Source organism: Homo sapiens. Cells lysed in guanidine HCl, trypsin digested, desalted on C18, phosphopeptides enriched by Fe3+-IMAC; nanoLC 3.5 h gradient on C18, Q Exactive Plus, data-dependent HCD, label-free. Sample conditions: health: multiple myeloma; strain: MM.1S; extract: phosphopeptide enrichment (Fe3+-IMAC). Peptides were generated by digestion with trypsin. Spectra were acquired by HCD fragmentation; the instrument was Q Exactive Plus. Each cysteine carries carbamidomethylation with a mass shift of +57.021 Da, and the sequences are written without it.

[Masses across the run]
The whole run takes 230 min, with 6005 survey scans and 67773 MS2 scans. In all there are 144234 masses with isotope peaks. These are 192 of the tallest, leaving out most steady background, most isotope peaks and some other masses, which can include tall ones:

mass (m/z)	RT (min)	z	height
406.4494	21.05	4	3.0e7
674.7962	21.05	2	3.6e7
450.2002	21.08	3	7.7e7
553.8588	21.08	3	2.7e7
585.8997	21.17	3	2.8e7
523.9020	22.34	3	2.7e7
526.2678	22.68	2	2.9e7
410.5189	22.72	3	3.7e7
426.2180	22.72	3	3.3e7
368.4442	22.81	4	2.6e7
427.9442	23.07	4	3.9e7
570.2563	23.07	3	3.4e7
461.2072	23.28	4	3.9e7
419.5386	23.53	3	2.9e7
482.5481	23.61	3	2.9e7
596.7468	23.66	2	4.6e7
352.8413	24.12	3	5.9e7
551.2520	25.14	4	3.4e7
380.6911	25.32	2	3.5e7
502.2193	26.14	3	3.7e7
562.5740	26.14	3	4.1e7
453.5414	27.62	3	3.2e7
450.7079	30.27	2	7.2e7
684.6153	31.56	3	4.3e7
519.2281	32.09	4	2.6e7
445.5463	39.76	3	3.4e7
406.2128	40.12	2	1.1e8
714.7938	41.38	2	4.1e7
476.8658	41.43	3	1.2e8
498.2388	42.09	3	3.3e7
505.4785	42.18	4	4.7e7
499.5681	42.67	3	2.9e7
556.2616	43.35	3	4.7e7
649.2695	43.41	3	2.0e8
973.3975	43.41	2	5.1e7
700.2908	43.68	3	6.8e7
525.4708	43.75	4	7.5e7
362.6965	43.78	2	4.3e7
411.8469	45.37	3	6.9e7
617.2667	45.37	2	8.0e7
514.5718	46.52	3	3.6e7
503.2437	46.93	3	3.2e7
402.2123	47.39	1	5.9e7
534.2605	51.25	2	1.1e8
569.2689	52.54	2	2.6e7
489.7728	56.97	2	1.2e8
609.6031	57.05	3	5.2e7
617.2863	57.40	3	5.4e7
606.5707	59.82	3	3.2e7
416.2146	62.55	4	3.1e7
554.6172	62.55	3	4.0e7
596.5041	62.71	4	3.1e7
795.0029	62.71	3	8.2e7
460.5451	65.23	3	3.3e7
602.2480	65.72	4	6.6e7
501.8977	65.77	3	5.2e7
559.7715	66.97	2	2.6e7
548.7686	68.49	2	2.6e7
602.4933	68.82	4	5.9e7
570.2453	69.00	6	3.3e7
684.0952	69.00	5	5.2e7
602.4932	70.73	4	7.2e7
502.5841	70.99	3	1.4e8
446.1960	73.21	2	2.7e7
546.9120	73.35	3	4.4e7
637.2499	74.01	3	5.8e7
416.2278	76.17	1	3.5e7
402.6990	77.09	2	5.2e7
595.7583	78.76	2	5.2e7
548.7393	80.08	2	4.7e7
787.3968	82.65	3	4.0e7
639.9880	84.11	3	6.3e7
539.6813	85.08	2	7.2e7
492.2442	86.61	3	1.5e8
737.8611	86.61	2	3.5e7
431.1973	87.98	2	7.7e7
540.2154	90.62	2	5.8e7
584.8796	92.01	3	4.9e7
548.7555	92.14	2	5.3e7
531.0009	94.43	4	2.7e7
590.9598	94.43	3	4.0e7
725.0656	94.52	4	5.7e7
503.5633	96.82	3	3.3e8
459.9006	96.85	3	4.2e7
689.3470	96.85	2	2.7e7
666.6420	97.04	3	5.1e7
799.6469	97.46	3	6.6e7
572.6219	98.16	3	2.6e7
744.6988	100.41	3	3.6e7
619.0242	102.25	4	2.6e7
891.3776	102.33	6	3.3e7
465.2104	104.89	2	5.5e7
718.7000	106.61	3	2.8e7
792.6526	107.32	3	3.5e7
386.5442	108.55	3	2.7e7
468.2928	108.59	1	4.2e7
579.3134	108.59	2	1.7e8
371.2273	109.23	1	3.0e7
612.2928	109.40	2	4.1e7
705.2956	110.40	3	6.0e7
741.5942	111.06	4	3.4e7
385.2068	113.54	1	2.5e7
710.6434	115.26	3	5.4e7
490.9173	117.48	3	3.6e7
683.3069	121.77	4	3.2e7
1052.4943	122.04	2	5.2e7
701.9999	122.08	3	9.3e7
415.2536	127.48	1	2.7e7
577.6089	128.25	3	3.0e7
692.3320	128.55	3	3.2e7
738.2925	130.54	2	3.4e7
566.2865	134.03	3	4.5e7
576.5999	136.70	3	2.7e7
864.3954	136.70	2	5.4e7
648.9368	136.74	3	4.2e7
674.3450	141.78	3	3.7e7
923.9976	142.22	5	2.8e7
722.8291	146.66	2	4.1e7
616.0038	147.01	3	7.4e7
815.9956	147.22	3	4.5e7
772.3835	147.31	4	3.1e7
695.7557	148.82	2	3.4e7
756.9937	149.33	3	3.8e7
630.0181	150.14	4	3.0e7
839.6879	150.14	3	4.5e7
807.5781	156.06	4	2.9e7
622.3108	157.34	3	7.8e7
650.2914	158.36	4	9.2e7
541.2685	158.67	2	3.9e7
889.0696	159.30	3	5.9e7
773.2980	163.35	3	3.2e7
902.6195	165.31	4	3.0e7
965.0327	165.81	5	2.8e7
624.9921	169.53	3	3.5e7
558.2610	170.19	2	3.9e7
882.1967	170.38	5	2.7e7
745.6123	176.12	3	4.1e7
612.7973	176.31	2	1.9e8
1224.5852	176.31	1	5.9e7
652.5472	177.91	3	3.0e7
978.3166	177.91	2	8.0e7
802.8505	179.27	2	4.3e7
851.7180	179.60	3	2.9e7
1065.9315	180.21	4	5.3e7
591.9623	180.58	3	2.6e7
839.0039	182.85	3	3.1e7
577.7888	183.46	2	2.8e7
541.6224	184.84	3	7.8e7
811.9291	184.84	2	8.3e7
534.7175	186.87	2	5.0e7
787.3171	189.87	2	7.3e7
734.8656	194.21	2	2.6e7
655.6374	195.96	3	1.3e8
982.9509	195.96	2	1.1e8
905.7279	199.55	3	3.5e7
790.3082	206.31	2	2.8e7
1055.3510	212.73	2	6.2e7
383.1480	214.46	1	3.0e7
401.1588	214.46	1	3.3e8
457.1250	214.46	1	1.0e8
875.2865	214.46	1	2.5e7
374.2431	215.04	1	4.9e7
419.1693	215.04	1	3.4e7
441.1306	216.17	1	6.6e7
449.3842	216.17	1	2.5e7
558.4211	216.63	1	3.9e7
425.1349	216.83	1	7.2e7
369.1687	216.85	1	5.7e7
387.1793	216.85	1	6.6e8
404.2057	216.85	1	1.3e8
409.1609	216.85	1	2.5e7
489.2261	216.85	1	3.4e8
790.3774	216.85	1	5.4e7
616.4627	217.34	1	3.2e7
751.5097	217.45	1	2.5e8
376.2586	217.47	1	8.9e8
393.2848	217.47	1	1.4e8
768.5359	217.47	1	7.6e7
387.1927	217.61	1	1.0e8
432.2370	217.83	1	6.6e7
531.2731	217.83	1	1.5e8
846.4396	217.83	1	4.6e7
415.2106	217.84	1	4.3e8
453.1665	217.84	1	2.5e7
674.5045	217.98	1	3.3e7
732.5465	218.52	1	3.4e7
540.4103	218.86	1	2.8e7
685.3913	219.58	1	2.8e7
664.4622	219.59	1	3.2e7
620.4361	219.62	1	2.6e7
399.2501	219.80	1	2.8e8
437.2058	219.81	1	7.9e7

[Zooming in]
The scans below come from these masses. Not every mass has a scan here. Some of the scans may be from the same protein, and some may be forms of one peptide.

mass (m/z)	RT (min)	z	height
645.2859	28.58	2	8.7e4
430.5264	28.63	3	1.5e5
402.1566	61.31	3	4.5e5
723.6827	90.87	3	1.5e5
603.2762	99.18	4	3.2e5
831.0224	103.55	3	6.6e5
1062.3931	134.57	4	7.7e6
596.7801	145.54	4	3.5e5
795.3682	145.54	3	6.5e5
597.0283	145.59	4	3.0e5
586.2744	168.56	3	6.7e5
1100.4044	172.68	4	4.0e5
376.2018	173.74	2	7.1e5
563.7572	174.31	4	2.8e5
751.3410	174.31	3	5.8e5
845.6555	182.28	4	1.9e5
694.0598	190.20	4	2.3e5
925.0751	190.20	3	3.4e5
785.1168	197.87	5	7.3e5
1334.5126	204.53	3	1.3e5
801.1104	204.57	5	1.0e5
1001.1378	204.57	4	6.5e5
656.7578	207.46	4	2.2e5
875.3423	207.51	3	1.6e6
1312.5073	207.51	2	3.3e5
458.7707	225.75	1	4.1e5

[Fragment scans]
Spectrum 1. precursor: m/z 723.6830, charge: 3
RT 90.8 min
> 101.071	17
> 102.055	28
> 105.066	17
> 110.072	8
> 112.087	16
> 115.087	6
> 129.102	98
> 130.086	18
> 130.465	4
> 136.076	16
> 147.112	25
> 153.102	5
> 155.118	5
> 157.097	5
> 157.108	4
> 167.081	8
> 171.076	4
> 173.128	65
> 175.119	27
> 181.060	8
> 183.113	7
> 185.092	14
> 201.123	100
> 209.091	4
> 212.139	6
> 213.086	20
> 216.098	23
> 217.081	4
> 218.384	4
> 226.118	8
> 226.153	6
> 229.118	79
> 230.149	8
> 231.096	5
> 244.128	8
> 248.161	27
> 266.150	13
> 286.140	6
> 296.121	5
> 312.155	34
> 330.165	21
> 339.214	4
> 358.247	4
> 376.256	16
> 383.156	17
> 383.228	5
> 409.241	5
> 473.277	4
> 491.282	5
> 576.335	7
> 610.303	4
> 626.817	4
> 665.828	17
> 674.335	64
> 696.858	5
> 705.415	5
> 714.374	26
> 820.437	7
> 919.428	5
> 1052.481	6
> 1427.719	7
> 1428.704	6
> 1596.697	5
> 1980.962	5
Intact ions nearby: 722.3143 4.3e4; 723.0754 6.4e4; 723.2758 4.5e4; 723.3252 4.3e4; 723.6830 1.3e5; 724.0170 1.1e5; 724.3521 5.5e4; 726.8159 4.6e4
Labelled peaks:
147.112 y1
248.161 y2
376.256 y3
491.282 y4
705.415 y6
820.437 y7
229.118 b2
330.165 b3
129.102 y1-H2O
130.086 y1-NH3
230.149 y2-H2O
358.247 y3-H2O
473.277 y4-H2O
714.374 y13-H3PO4 2+
312.155 b3-H2O
201.123 a2
101.071 Q immonium
102.055 E immonium
Best match: VETVSQPSES(+79.97)PKDTIDKTK - 85% / VETVSQPS(+79.97)ESPKDTIDKTK - 10%
Localization is not certain.
Protein: Protein SCAF11 (SCAF11, Q99590)

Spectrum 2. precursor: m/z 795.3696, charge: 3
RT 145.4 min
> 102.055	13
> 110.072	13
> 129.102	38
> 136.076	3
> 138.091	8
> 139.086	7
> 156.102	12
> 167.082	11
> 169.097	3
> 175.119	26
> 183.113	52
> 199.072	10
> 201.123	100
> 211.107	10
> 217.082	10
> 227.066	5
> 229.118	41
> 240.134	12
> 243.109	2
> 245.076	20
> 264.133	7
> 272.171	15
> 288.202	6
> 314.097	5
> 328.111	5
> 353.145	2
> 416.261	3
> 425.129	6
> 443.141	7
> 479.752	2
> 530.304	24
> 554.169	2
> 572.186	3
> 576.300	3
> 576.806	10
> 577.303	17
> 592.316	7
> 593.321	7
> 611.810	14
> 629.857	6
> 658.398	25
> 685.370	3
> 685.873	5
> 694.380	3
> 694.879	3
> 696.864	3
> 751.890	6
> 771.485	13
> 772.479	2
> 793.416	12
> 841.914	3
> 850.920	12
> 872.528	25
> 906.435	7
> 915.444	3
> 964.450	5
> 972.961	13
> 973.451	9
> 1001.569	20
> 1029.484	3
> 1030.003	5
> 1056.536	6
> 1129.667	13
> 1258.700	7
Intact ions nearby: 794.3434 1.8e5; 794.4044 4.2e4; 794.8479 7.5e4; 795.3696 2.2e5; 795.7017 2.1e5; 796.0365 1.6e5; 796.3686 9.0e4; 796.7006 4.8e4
Labelled peaks:
175.119 y1
288.202 y2
416.261 y3
530.304 y4
658.398 y5
771.485 y6
872.528 y7
1001.569 y8
1129.667 y9
1258.700 y10
629.857 y10 2+
694.380 y11 2+
751.890 y12 2+
229.118 b2
685.370 y11-H2O 2+
685.873 y11-NH3 2+
793.416 y13-H3PO4 2+
850.920 y14-H3PO4 2+
915.444 y15-H3PO4 2+
972.961 y16-H3PO4 2+
211.107 b2-H2O
102.055 a1
201.123 a2
217.082 internal DE-CO
227.066 internal DE-H2O
243.109 internal NQ
245.076 internal DE
694.879 y11 2+ isotope
Best match: EVLDEDT(+79.97)DEEKETLKNQLR - 99%
Protein: Rab GTPase-activating protein 1 (RABGAP1, Q9Y3P9)

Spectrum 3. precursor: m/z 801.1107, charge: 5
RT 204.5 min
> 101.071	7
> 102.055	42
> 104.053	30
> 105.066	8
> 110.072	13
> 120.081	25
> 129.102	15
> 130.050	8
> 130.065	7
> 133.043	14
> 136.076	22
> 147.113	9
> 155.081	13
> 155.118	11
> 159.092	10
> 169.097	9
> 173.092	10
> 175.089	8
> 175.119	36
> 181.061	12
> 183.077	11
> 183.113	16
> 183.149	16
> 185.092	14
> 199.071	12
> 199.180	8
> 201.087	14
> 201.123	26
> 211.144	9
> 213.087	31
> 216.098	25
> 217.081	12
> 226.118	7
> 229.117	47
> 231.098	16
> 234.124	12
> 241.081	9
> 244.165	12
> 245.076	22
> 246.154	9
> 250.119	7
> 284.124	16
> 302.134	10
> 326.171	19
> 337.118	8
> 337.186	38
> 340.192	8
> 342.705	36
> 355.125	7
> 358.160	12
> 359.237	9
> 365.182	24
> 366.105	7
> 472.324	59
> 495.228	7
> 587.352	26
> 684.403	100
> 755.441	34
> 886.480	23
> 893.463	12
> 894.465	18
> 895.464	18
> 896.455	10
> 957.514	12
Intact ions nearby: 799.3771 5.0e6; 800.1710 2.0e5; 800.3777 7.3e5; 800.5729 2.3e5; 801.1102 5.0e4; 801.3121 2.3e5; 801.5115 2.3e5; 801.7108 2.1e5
Labelled peaks:
175.119 y1
246.154 y2
359.237 y3
472.324 y4
587.352 y5
684.403 y6
342.705 y6 2+
755.441 y7
886.480 y8
957.514 y9
229.117 b2
358.160 b3
201.123 a2
155.081 internal AT-H2O
169.097 internal AP
173.092 internal AT
183.077 internal EA-H2O
185.092 internal PS
199.071 internal DT-H2O
201.087 internal EA
213.087 internal PD
217.081 internal DT
231.098 internal TE
245.076 internal DE
284.124 internal APD
302.134 internal TEA
326.171 internal PDI
366.105 internal PST(+79.97)
102.055 E immonium
104.053 M immonium
110.072 H immonium
133.043 C(cam) immonium
136.076 Y immonium
Best match: IDEPST(+79.97)PYHS(+79.97)MMGDDEDACSDTEATEAMAPDILAR - 20% / IDEPS(+79.97)T(+79.97)PYHSMMGDDEDACSDTEATEAMAPDILAR - 15% / IDEPS(+79.97)TPYHS(+79.97)MMGDDEDACSDTEATEAMAPDILAR - 10% / IDEPST(+79.97)PYHSMMGDDEDACS(+79.97)DTEATEAMAPDILAR - 5%
Localization is not certain.
Protein: Protein phosphatase inhibitor 2 (PPP1R2, P41236), if the peptide is right

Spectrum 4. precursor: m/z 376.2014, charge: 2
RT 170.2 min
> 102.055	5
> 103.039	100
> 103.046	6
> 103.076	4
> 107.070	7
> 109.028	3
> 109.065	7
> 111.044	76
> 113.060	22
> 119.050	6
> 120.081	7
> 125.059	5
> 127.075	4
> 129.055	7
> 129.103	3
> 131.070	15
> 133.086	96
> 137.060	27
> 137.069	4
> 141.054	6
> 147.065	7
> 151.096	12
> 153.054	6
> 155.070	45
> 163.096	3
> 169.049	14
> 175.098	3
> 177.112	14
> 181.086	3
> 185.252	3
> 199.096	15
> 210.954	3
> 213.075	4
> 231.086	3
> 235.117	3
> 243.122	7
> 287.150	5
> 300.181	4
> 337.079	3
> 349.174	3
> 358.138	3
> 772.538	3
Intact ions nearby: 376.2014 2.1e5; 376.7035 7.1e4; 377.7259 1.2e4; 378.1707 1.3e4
Labelled peaks: -
Best match: unidentified

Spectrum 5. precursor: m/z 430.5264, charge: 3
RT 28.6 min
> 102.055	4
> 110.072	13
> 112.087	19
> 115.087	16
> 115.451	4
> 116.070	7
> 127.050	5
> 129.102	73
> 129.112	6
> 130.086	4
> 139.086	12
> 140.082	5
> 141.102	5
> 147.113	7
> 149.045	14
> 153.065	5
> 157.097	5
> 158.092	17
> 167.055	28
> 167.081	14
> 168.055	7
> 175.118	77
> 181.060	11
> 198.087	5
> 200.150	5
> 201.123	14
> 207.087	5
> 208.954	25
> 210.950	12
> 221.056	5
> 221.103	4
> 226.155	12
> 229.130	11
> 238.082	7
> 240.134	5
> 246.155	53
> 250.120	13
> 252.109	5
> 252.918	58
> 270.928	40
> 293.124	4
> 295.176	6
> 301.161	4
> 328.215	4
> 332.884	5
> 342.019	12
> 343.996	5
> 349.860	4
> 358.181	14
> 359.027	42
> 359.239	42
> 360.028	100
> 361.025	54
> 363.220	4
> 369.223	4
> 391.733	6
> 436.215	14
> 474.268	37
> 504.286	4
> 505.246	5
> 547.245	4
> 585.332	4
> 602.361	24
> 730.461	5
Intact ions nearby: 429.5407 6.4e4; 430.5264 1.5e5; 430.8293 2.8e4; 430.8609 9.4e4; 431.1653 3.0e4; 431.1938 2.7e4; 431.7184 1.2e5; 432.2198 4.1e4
Labelled peaks:
175.118 y1
246.155 y2
359.239 y3
474.268 y4
602.361 y5
730.461 y6
158.092 y1-NH3
229.130 y2-NH3
585.332 y5-NH3
198.087 b2-H3PO4
112.087 R-NH3 immonium
129.112 R immonium
Best match: S(+79.97)QS(+79.97)PKKDIAR - 98%
Protein: Protein SCAF11 (SCAF11, Q99590)

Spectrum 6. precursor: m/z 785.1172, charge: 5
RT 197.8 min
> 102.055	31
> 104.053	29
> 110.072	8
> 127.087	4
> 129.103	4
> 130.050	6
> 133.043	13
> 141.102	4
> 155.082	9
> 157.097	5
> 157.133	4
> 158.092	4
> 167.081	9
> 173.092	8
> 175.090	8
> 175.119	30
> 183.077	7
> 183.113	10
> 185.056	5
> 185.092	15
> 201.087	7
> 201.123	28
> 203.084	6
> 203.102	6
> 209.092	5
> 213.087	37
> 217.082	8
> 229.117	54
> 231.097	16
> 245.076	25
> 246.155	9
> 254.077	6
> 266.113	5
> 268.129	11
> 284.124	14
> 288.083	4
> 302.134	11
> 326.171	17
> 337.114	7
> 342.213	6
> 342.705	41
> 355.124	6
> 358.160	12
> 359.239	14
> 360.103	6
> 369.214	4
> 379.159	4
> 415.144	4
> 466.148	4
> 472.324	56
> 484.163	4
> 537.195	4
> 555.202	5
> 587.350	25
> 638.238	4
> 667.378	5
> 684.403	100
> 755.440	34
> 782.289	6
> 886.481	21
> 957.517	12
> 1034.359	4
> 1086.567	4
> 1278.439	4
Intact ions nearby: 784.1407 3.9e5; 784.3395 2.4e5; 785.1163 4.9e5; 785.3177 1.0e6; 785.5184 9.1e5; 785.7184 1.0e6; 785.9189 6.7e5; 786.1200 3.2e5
Labelled peaks:
175.119 y1
246.155 y2
359.239 y3
472.324 y4
587.350 y5
684.403 y6
342.705 y6 2+
755.440 y7
886.481 y8
957.517 y9
1086.567 y10
229.117 b2
358.160 b3
158.092 y1-NH3
342.213 y3-NH3
667.378 y6-NH3
369.214 y7-H2O 2+
201.123 a2
155.082 internal AT-H2O
157.097 internal PS-CO
167.081 internal PS-H2O
173.092 internal AT
175.090 internal AM-CO
183.077 internal EA-H2O
185.092 internal PS
201.087 internal EA
203.084 internal AM
203.102 internal TE-CO
213.087 internal PD
217.082 internal DT
231.097 internal TE
245.076 internal DE
284.124 internal APD
288.083 internal GDD
302.134 internal TEA
326.171 internal PDI
360.103 internal DDE
102.055 E immonium
104.053 M immonium
110.072 H immonium
133.043 C(cam) immonium
Best match: IDEPST(+79.97)PYHSMMGDDEDACSDTEATEAMAPDILAR - 40% / IDEPSTPYHS(+79.97)MMGDDEDACSDTEATEAMAPDILAR - 20% / IDEPS(+79.97)TPYHSMMGDDEDACSDTEATEAMAPDILAR - 15% / IDEPSTPYHSMMGDDEDACS(+79.97)DTEATEAMAPDILAR - 5%
Localization is not certain.
Protein: Protein phosphatase inhibitor 2 (PPP1R2, P41236), if the peptide is right

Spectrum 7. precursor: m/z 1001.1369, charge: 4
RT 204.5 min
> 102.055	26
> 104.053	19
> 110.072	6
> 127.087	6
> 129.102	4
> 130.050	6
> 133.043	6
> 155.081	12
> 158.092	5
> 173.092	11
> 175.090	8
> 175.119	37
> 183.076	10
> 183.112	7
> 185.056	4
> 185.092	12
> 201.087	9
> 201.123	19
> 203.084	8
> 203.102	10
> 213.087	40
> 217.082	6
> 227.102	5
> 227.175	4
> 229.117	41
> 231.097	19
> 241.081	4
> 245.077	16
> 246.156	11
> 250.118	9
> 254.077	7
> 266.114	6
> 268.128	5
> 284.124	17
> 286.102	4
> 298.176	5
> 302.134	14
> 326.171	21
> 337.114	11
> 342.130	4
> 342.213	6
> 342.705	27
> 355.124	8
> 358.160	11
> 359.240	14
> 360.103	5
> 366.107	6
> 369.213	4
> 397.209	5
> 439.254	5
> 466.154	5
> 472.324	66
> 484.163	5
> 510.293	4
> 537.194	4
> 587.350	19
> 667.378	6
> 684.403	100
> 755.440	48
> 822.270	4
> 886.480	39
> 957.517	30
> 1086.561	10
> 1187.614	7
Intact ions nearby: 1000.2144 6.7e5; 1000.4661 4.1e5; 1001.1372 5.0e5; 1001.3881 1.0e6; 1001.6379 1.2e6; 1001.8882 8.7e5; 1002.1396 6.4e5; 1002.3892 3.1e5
Labelled peaks:
175.119 y1
246.156 y2
359.240 y3
472.324 y4
587.350 y5
684.403 y6
342.705 y6 2+
755.440 y7
886.480 y8
957.517 y9
1086.561 y10
1187.614 y11
229.117 b2
358.160 b3
158.092 y1-NH3
342.213 y3-NH3
667.378 y6-NH3
201.123 a2
155.081 internal AT-H2O
173.092 internal AT
175.090 internal AM-CO
183.076 internal EA-H2O
185.092 internal PS
201.087 internal EA
203.084 internal AM
203.102 internal TE-CO
213.087 internal PD
217.082 internal DT
227.102 internal EP
227.175 internal IL
231.097 internal TE
245.077 internal DE
284.124 internal APD
302.134 internal TEA
326.171 internal PDI
342.130 internal DEP
360.103 internal DDE
366.107 internal PST(+79.97)
397.209 internal APDI
439.254 internal PDIL
510.293 internal PDILA
102.055 E immonium
104.053 M immonium
110.072 H immonium
133.043 C(cam) immonium
Best match: IDEPST(+79.97)PYHS(+79.97)MMGDDEDACSDTEATEAMAPDILAR - 25% / IDEPS(+79.97)T(+79.97)PYHSMMGDDEDACSDTEATEAMAPDILAR - 15% / IDEPS(+79.97)TPYHS(+79.97)MMGDDEDACSDTEATEAMAPDILAR - 10% / IDEPST(+79.97)PYHSMMGDDEDACS(+79.97)DTEATEAMAPDILAR - 10%
Localization is not certain.
Protein: Protein phosphatase inhibitor 2 (PPP1R2, P41236), if the peptide is right

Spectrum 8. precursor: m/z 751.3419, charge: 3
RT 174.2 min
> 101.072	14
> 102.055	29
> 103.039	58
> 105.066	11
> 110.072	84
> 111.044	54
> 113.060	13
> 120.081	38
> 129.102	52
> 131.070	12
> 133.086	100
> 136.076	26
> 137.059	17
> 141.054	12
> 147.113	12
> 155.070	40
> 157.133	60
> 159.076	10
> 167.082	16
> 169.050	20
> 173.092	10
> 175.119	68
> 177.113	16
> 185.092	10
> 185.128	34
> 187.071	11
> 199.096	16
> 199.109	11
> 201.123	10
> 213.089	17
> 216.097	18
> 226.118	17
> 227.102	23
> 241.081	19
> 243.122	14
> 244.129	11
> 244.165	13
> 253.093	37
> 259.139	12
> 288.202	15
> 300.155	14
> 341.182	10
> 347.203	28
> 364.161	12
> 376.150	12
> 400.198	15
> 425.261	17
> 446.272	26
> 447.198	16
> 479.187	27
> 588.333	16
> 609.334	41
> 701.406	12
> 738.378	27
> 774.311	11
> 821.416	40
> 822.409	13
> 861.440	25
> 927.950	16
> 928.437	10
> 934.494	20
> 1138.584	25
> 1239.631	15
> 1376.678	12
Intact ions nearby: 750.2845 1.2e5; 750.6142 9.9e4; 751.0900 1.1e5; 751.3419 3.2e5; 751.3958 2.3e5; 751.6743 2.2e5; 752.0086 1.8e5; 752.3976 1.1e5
Labelled peaks:
175.119 y1
347.203 y3
446.272 y4
609.334 y5
738.378 y6
185.128 b2
300.155 b3
259.139 y2-NH3
821.416 y7-H3PO4
934.494 y8-H3PO4
1138.584 y10-H3PO4
1239.631 y11-H3PO4
157.133 a2
364.161 internal PEH
479.187 internal DPEH
102.055 E immonium
110.072 H immonium
120.081 F immonium
136.076 Y immonium
Best match: IADPEHDHTGFLT(+79.97)EYVATR - 99%
Protein: Mitogen-activated protein kinase 3 (MAPK3, P27361)

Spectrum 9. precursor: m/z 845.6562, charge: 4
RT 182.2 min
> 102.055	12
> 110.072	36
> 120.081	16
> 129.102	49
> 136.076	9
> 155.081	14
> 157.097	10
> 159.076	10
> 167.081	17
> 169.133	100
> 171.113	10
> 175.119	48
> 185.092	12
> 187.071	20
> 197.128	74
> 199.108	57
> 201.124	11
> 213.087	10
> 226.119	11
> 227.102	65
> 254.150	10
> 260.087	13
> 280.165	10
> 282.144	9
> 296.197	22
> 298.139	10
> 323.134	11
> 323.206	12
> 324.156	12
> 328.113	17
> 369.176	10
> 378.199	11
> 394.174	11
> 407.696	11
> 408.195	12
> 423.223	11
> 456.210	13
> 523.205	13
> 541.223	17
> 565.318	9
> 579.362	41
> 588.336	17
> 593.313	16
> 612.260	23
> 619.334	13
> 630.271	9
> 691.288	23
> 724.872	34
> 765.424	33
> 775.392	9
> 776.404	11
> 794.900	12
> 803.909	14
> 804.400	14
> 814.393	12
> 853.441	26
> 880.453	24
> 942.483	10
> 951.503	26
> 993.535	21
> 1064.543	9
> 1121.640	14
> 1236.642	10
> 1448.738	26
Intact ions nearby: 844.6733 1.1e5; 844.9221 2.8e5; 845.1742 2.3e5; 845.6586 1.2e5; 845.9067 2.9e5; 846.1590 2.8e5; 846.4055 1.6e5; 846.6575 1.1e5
Labelled peaks:
175.119 y1
579.362 y4
765.424 y6
880.453 y7
993.535 y8
1121.640 y9
1448.738 y12
724.872 y12 2+
775.392 y13 2+
803.909 y14 2+
853.441 y15 2+
951.503 y17 2+
1064.543 y19 2+
187.071 b2
630.271 b7
794.900 y14-H2O 2+
282.144 b3-H2O
369.176 b4-H2O
541.223 b6-H2O
612.260 b7-H2O
102.055 a1
159.076 a2
260.087 internal SGD
296.197 internal PVV
298.139 internal APE
324.156 internal PEP
328.113 internal PDD
423.223 internal PEPV
456.210 internal PDDK
136.076 Y immonium
Best match: EGLSGDALSS(+79.97)PSAPEPVVGTPDDKLDADYIKR - 60% / EGLSGDALS(+79.97)SPSAPEPVVGTPDDKLDADYIKR - 15% / EGLSGDALSSPS(+79.97)APEPVVGTPDDKLDADYIKR - 10%
Localization is not certain.
Protein: SEC14-like protein 1 (SEC14L1, Q92503)

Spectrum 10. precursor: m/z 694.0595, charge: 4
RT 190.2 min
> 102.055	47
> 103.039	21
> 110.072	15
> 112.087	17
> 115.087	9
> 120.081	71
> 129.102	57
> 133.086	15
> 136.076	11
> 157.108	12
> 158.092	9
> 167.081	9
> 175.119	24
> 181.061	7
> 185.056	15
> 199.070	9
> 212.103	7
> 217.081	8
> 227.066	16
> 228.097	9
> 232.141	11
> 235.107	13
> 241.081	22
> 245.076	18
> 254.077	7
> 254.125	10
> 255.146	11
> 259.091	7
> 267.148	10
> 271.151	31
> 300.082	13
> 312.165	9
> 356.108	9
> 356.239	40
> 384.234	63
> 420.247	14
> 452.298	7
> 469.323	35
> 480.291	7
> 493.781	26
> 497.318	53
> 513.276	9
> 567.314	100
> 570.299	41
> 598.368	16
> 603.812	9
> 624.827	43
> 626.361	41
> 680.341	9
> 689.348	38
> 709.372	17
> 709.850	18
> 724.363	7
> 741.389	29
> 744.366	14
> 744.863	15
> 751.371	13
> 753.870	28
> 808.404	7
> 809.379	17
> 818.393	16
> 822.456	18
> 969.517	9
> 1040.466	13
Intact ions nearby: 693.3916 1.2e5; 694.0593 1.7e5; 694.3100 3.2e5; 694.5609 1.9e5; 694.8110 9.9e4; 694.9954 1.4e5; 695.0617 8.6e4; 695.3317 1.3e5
Labelled peaks:
175.119 y1
513.276 y5
570.299 y6
420.247 y8 2+
493.781 y9 2+
567.314 y10 2+
624.827 y11 2+
689.348 y12 2+
753.870 y13 2+
818.393 y14 2+
271.151 b2
384.234 b3
497.318 b4
626.361 b5
741.389 b6
157.108 y1-H2O
158.092 y1-NH3
255.146 y2-NH3
312.165 y3-NH3
709.372 y7-NH3
822.456 y8-NH3
969.517 y9-NH3
680.341 y12-H2O 2+
744.863 y13-H2O 2+
809.379 y14-H2O 2+
254.125 b2-NH3
480.291 b4-NH3
724.363 b6-NH3
1040.466 b9-H3PO4
356.239 a3
469.323 a4
598.368 a5
217.081 internal ED-CO
227.066 internal ED-H2O
241.081 internal EE-H2O
245.076 internal ED
259.091 internal EE
102.055 E immonium
112.087 R-NH3 immonium
120.081 F immonium
Best match: RNLLEDDS(+79.97)DEEEDFFLRGPSGPR - 99%
Protein: Vesicle-associated membrane protein 4 (VAMP4, O75379)

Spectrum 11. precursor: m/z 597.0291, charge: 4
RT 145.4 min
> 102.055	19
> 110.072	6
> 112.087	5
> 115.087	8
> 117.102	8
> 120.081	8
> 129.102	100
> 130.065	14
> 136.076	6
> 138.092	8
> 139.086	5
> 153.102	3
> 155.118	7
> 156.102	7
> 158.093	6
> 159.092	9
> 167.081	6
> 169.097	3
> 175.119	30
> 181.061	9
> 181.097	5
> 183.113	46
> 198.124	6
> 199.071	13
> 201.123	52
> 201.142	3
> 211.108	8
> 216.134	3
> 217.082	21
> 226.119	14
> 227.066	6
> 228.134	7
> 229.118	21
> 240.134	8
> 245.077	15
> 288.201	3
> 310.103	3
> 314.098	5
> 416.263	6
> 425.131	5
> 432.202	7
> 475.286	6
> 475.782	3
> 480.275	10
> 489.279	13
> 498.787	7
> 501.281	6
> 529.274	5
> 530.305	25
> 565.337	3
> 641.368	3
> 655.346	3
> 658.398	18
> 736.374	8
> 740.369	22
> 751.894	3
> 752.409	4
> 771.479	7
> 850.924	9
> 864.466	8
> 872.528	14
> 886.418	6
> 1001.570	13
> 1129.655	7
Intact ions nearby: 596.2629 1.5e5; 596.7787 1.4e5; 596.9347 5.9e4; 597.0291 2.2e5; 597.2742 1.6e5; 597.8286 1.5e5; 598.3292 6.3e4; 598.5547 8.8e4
Labelled peaks:
175.119 y1
288.201 y2
416.263 y3
530.305 y4
658.398 y5
771.479 y6
872.528 y7
1001.570 y8
1129.655 y9
565.337 y9 2+
751.894 y12 2+
229.118 b2
158.093 y1-NH3
641.368 y5-NH3
850.924 y14-H3PO4 2+
211.108 b2-H2O
102.055 a1
201.123 a2
112.087 R-NH3 immonium
Best match: EVLDEDT(+79.97)DEEKETLKNQLR via the M+1 peak - 99%
Protein: Rab GTPase-activating protein 1 (RABGAP1, Q9Y3P9)

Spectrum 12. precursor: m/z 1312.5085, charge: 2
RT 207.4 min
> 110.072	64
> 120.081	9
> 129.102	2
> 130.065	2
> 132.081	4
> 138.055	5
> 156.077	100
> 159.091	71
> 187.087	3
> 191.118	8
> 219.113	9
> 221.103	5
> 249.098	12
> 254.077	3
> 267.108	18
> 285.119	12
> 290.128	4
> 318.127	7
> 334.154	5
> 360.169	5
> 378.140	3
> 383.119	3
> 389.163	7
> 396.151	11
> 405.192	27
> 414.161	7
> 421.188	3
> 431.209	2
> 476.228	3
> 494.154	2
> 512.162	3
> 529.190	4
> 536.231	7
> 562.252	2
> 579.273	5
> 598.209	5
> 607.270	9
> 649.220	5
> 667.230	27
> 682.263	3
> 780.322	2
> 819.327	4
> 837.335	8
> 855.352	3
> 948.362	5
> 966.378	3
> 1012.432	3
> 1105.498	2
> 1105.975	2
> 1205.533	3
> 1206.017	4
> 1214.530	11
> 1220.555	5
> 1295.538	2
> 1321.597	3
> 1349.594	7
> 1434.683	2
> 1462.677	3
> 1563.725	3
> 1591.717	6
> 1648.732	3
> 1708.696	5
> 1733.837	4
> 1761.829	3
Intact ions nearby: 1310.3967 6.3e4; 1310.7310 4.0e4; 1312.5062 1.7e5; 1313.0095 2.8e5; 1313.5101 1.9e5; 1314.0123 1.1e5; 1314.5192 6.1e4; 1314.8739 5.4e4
Labelled peaks:
156.077 y1
285.119 y2
414.161 y3
529.190 y4
219.113 b2
405.192 b3
536.231 b4
607.270 b5
1220.555 b11
1349.594 b12
1462.677 b13
1591.717 b14
1648.732 b15
1761.829 b16
267.108 y2-H2O
396.151 y3-H2O
598.209 y5-H3PO4
191.118 a2
579.273 a5
1321.597 a12
1434.683 a13
1563.725 a14
1733.837 a16
318.127 internal WM
334.154 internal FW
389.163 internal WMA
110.072 H immonium
120.081 F immonium
159.091 W immonium
Best match: AFWMAIGGDRDEIEGLS(+79.97)S(+79.97)DEEH - 99%
Protein: Alpha- and gamma-adaptin-binding protein p34 (AAGAB, Q6PD74)

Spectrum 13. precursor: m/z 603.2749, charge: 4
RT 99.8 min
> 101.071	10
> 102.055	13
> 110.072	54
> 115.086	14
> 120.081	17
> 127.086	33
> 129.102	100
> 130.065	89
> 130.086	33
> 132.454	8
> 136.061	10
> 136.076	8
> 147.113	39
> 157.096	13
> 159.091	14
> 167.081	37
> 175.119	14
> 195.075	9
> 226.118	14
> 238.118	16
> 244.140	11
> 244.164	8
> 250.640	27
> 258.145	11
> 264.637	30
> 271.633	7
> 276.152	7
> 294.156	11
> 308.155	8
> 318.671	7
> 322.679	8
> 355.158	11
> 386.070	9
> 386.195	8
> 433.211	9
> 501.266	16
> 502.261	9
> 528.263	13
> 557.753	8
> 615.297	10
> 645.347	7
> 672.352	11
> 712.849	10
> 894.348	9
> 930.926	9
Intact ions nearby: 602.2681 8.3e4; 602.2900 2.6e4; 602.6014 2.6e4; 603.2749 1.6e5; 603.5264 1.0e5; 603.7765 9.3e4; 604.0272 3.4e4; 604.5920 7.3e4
Labelled peaks:
147.113 y1
276.152 y2
501.266 y4
244.140 b2
528.263 b4
264.637 b4 2+
615.297 b5
308.155 b5 2+
238.118 b6 3+
129.102 y1-H2O
130.086 y1-NH3
258.145 y2-H2O
355.158 internal PQE
101.071 Q immonium
102.055 E immonium
110.072 H immonium
120.081 F immonium
159.091 W immonium
Best match: SRFHSPSTTWSPNKDT(+79.97)PQEK - 35% / SRFHSPSTTWS(+79.97)PNKDTPQEK - 35% / SRFHSPS(+79.97)TTWSPNKDTPQEK - 5%
Localization is not certain.
Protein: Protein SCAF11 (SCAF11, Q99590), if the peptide is right

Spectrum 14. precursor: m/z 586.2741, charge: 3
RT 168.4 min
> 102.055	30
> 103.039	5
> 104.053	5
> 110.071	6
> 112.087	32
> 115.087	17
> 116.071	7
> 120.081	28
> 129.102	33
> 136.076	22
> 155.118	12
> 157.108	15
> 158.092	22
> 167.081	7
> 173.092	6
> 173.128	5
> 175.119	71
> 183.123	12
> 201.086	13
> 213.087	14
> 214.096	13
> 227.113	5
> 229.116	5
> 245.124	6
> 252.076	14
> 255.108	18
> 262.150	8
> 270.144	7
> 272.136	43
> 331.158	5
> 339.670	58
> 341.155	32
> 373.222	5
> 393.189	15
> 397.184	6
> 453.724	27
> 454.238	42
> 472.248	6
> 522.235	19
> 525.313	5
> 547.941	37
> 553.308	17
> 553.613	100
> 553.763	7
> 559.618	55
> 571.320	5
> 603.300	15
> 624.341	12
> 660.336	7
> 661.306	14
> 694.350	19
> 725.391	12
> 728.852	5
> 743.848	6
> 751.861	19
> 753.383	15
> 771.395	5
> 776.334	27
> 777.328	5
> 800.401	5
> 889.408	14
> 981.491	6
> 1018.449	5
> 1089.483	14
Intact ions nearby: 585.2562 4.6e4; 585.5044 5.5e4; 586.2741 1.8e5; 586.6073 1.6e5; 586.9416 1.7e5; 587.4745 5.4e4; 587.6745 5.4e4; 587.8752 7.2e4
Labelled peaks:
175.119 y1
262.150 y2
393.189 y3
522.235 y4
339.670 y5 2+
397.184 y6 2+
453.724 y7 2+
553.763 y9 2+
603.300 y10 2+
272.136 b2
157.108 y1-H2O
158.092 y1-NH3
245.124 y2-NH3
661.306 y5-NH3
331.158 y5-NH3 2+
776.334 y6-NH3
889.408 y7-NH3
1018.449 y8-NH3
1089.483 y9-NH3
694.350 y12-H3PO4 2+
751.861 y13-H3PO4 2+
255.108 b2-NH3
341.155 b3-H3PO4
454.238 b4-H3PO4
553.308 b5-H3PO4
624.341 b6-H3PO4
753.383 b7-H3PO4
981.491 b9-H3PO4
553.613 parent-H3PO4 3+
173.092 internal AE-CO
201.086 internal AE
229.116 internal LD
102.055 E immonium
104.053 M immonium
112.087 R-NH3 immonium
Best match: RDS(+79.97)IVAELDREMSR - 99%
Protein: Coatomer subunit epsilon (COPE, O14579)

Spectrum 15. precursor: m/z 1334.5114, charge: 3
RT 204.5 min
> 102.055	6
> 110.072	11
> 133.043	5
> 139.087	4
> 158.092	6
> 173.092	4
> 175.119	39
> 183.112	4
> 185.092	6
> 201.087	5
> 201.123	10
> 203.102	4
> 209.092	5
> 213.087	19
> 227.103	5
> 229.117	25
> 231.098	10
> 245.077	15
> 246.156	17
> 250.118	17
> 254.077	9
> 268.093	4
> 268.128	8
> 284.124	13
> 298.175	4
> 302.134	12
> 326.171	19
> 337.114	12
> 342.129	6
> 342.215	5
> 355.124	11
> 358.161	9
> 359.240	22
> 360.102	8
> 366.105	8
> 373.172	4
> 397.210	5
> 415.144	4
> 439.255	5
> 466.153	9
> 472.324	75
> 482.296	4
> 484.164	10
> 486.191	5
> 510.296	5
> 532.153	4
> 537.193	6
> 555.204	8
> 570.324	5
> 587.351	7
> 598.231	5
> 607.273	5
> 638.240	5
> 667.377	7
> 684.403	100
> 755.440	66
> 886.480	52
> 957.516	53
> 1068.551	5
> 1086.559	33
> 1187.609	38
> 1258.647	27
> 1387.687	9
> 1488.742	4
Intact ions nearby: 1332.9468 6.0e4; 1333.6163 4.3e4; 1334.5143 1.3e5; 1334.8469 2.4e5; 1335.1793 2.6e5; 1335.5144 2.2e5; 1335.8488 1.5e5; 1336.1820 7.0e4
Labelled peaks:
175.119 y1
246.156 y2
359.240 y3
472.324 y4
587.351 y5
684.403 y6
755.440 y7
886.480 y8
957.516 y9
1086.559 y10
1187.609 y11
1258.647 y12
1387.687 y13
1488.742 y14
229.117 b2
358.161 b3
158.092 y1-NH3
342.215 y3-NH3
570.324 y5-NH3
667.377 y6-NH3
1068.551 y10-H2O
201.123 a2
173.092 internal AT
185.092 internal PS
201.087 internal EA
203.102 internal TE-CO
209.092 internal EP-H2O
213.087 internal PD
227.103 internal EP
231.098 internal TE
245.077 internal DE
284.124 internal APD
302.134 internal TEA
326.171 internal PDI
342.129 internal DEP
360.102 internal DDE
366.105 internal PST(+79.97)
373.172 internal ATEA
397.210 internal APDI
439.255 internal PDIL
510.296 internal PDILA
102.055 E immonium
110.072 H immonium
133.043 C(cam) immonium
Best match: IDEPST(+79.97)PYHSMMGDDEDACS(+79.97)DTEATEAMAPDILAR - 25% / IDEPS(+79.97)TPYHSMMGDDEDACS(+79.97)DTEATEAMAPDILAR - 15% / IDEPST(+79.97)PYHS(+79.97)MMGDDEDACSDTEATEAMAPDILAR - 15% / IDEPS(+79.97)T(+79.97)PYHSMMGDDEDACSDTEATEAMAPDILAR - 10%
Localization is not certain.
Protein: Protein phosphatase inhibitor 2 (PPP1R2, P41236), if the peptide is right

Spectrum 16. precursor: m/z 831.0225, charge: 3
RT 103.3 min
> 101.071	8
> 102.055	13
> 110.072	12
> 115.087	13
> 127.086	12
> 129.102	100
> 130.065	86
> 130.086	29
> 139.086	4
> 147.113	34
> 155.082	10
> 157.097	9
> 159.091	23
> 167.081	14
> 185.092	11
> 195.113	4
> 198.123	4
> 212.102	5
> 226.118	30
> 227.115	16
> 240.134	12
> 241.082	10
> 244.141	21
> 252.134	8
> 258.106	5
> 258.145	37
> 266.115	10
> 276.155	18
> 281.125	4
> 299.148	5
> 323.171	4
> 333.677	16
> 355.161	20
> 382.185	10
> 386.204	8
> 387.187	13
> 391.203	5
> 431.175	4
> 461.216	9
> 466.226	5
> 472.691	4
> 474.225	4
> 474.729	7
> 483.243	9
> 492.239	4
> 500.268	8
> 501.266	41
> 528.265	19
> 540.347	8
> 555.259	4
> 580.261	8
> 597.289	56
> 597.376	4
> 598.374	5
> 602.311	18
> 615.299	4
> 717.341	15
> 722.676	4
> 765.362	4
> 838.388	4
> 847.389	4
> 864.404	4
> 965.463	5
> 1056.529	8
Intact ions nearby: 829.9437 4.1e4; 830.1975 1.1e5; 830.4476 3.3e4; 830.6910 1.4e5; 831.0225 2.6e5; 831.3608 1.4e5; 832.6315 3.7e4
Labelled peaks:
147.113 y1
276.155 y2
501.266 y4
602.311 y5
717.341 y6
1056.529 y9
244.141 b2
391.203 b3
528.265 b4
129.102 y1-H2O
130.086 y1-NH3
258.145 y2-H2O
386.204 y3-H2O
387.187 y3-NH3
227.115 b2-NH3
597.289 b5-H3PO4
299.148 b5-H3PO4 2+
431.175 b7-H2O 2+
492.239 b9-H3PO4 2+
157.097 internal PS-CO
167.081 internal PS-H2O
185.092 internal PS
198.123 internal PQ-CO
212.102 internal PN
226.118 internal PQ
258.106 internal QE
355.161 internal PQE
101.071 Q immonium
102.055 E immonium
110.072 H immonium
159.091 W immonium
Best match: SRFHS(+79.97)PSTTWS(+79.97)PNKDTPQEK via the M+1 peak - 55% / SRFHS(+79.97)PS(+79.97)TTWSPNKDTPQEK via the M+1 peak - 15% / SRFHSPS(+79.97)TTWS(+79.97)PNKDTPQEK via the M+1 peak - 10% / SRFHSPSTT(+79.97)WS(+79.97)PNKDTPQEK via the M+1 peak - 5%
Localization is not certain.
Protein: Protein SCAF11 (SCAF11, Q99590)

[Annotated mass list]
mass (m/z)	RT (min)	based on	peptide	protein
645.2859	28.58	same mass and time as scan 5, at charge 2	S(+79.97)QS(+79.97)PKKDIAR	SCAF11
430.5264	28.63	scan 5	S(+79.97)QS(+79.97)PKKDIAR	SCAF11
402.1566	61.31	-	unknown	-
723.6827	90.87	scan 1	VETVSQPSES(+79.97)PKDTIDKTK (site uncertain)	SCAF11
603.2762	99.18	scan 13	SRFHSPSTTWSPNKDT(+79.97)PQEK (only a guess)	SCAF11, if the peptide is right
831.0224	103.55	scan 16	SRFHS(+79.97)PSTTWS(+79.97)PNKDTPQEK via the M+1 peak (site uncertain)	SCAF11
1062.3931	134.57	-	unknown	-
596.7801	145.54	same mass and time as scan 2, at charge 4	EVLDEDT(+79.97)DEEKETLKNQLR	RABGAP1
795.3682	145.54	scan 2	EVLDEDT(+79.97)DEEKETLKNQLR	RABGAP1
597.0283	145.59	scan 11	EVLDEDT(+79.97)DEEKETLKNQLR via the M+1 peak	RABGAP1
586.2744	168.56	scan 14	RDS(+79.97)IVAELDREMSR	COPE
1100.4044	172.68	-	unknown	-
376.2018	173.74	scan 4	unknown	-
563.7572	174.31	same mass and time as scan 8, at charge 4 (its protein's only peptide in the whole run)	IADPEHDHTGFLT(+79.97)EYVATR	MAPK3 (rests on one peptide)
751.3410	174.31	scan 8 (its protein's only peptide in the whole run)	IADPEHDHTGFLT(+79.97)EYVATR	MAPK3 (rests on one peptide)
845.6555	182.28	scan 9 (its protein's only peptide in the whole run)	EGLSGDALSS(+79.97)PSAPEPVVGTPDDKLDADYIKR (site uncertain)	SEC14L1 (rests on one peptide)
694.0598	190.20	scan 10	RNLLEDDS(+79.97)DEEEDFFLRGPSGPR	VAMP4
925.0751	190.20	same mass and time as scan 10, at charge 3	RNLLEDDS(+79.97)DEEEDFFLRGPSGPR	VAMP4
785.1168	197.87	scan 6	IDEPST(+79.97)PYHSMMGDDEDACSDTEATEAMAPDILAR (only a guess)	PPP1R2, if the peptide is right
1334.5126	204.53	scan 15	IDEPST(+79.97)PYHSMMGDDEDACS(+79.97)DTEATEAMAPDILAR (only a guess)	PPP1R2, if the peptide is right
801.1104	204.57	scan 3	IDEPST(+79.97)PYHS(+79.97)MMGDDEDACSDTEATEAMAPDILAR (only a guess)	PPP1R2, if the peptide is right
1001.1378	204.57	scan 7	IDEPST(+79.97)PYHS(+79.97)MMGDDEDACSDTEATEAMAPDILAR (only a guess)	PPP1R2, if the peptide is right
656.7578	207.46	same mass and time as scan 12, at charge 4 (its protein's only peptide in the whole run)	AFWMAIGGDRDEIEGLS(+79.97)S(+79.97)DEEH	AAGAB (rests on one peptide)
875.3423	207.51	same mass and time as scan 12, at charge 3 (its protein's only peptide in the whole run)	AFWMAIGGDRDEIEGLS(+79.97)S(+79.97)DEEH	AAGAB (rests on one peptide)
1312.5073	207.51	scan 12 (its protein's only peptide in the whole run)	AFWMAIGGDRDEIEGLS(+79.97)S(+79.97)DEEH	AAGAB (rests on one peptide)
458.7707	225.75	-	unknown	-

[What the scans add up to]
- Scans 1, 5 and 16: 3 peptides of Protein SCAF11 (SCAF11, Q99590). These scans cover residues 767-785, 792-811 and 848-857 of its 1463 residues. Scan 13 may belong here too.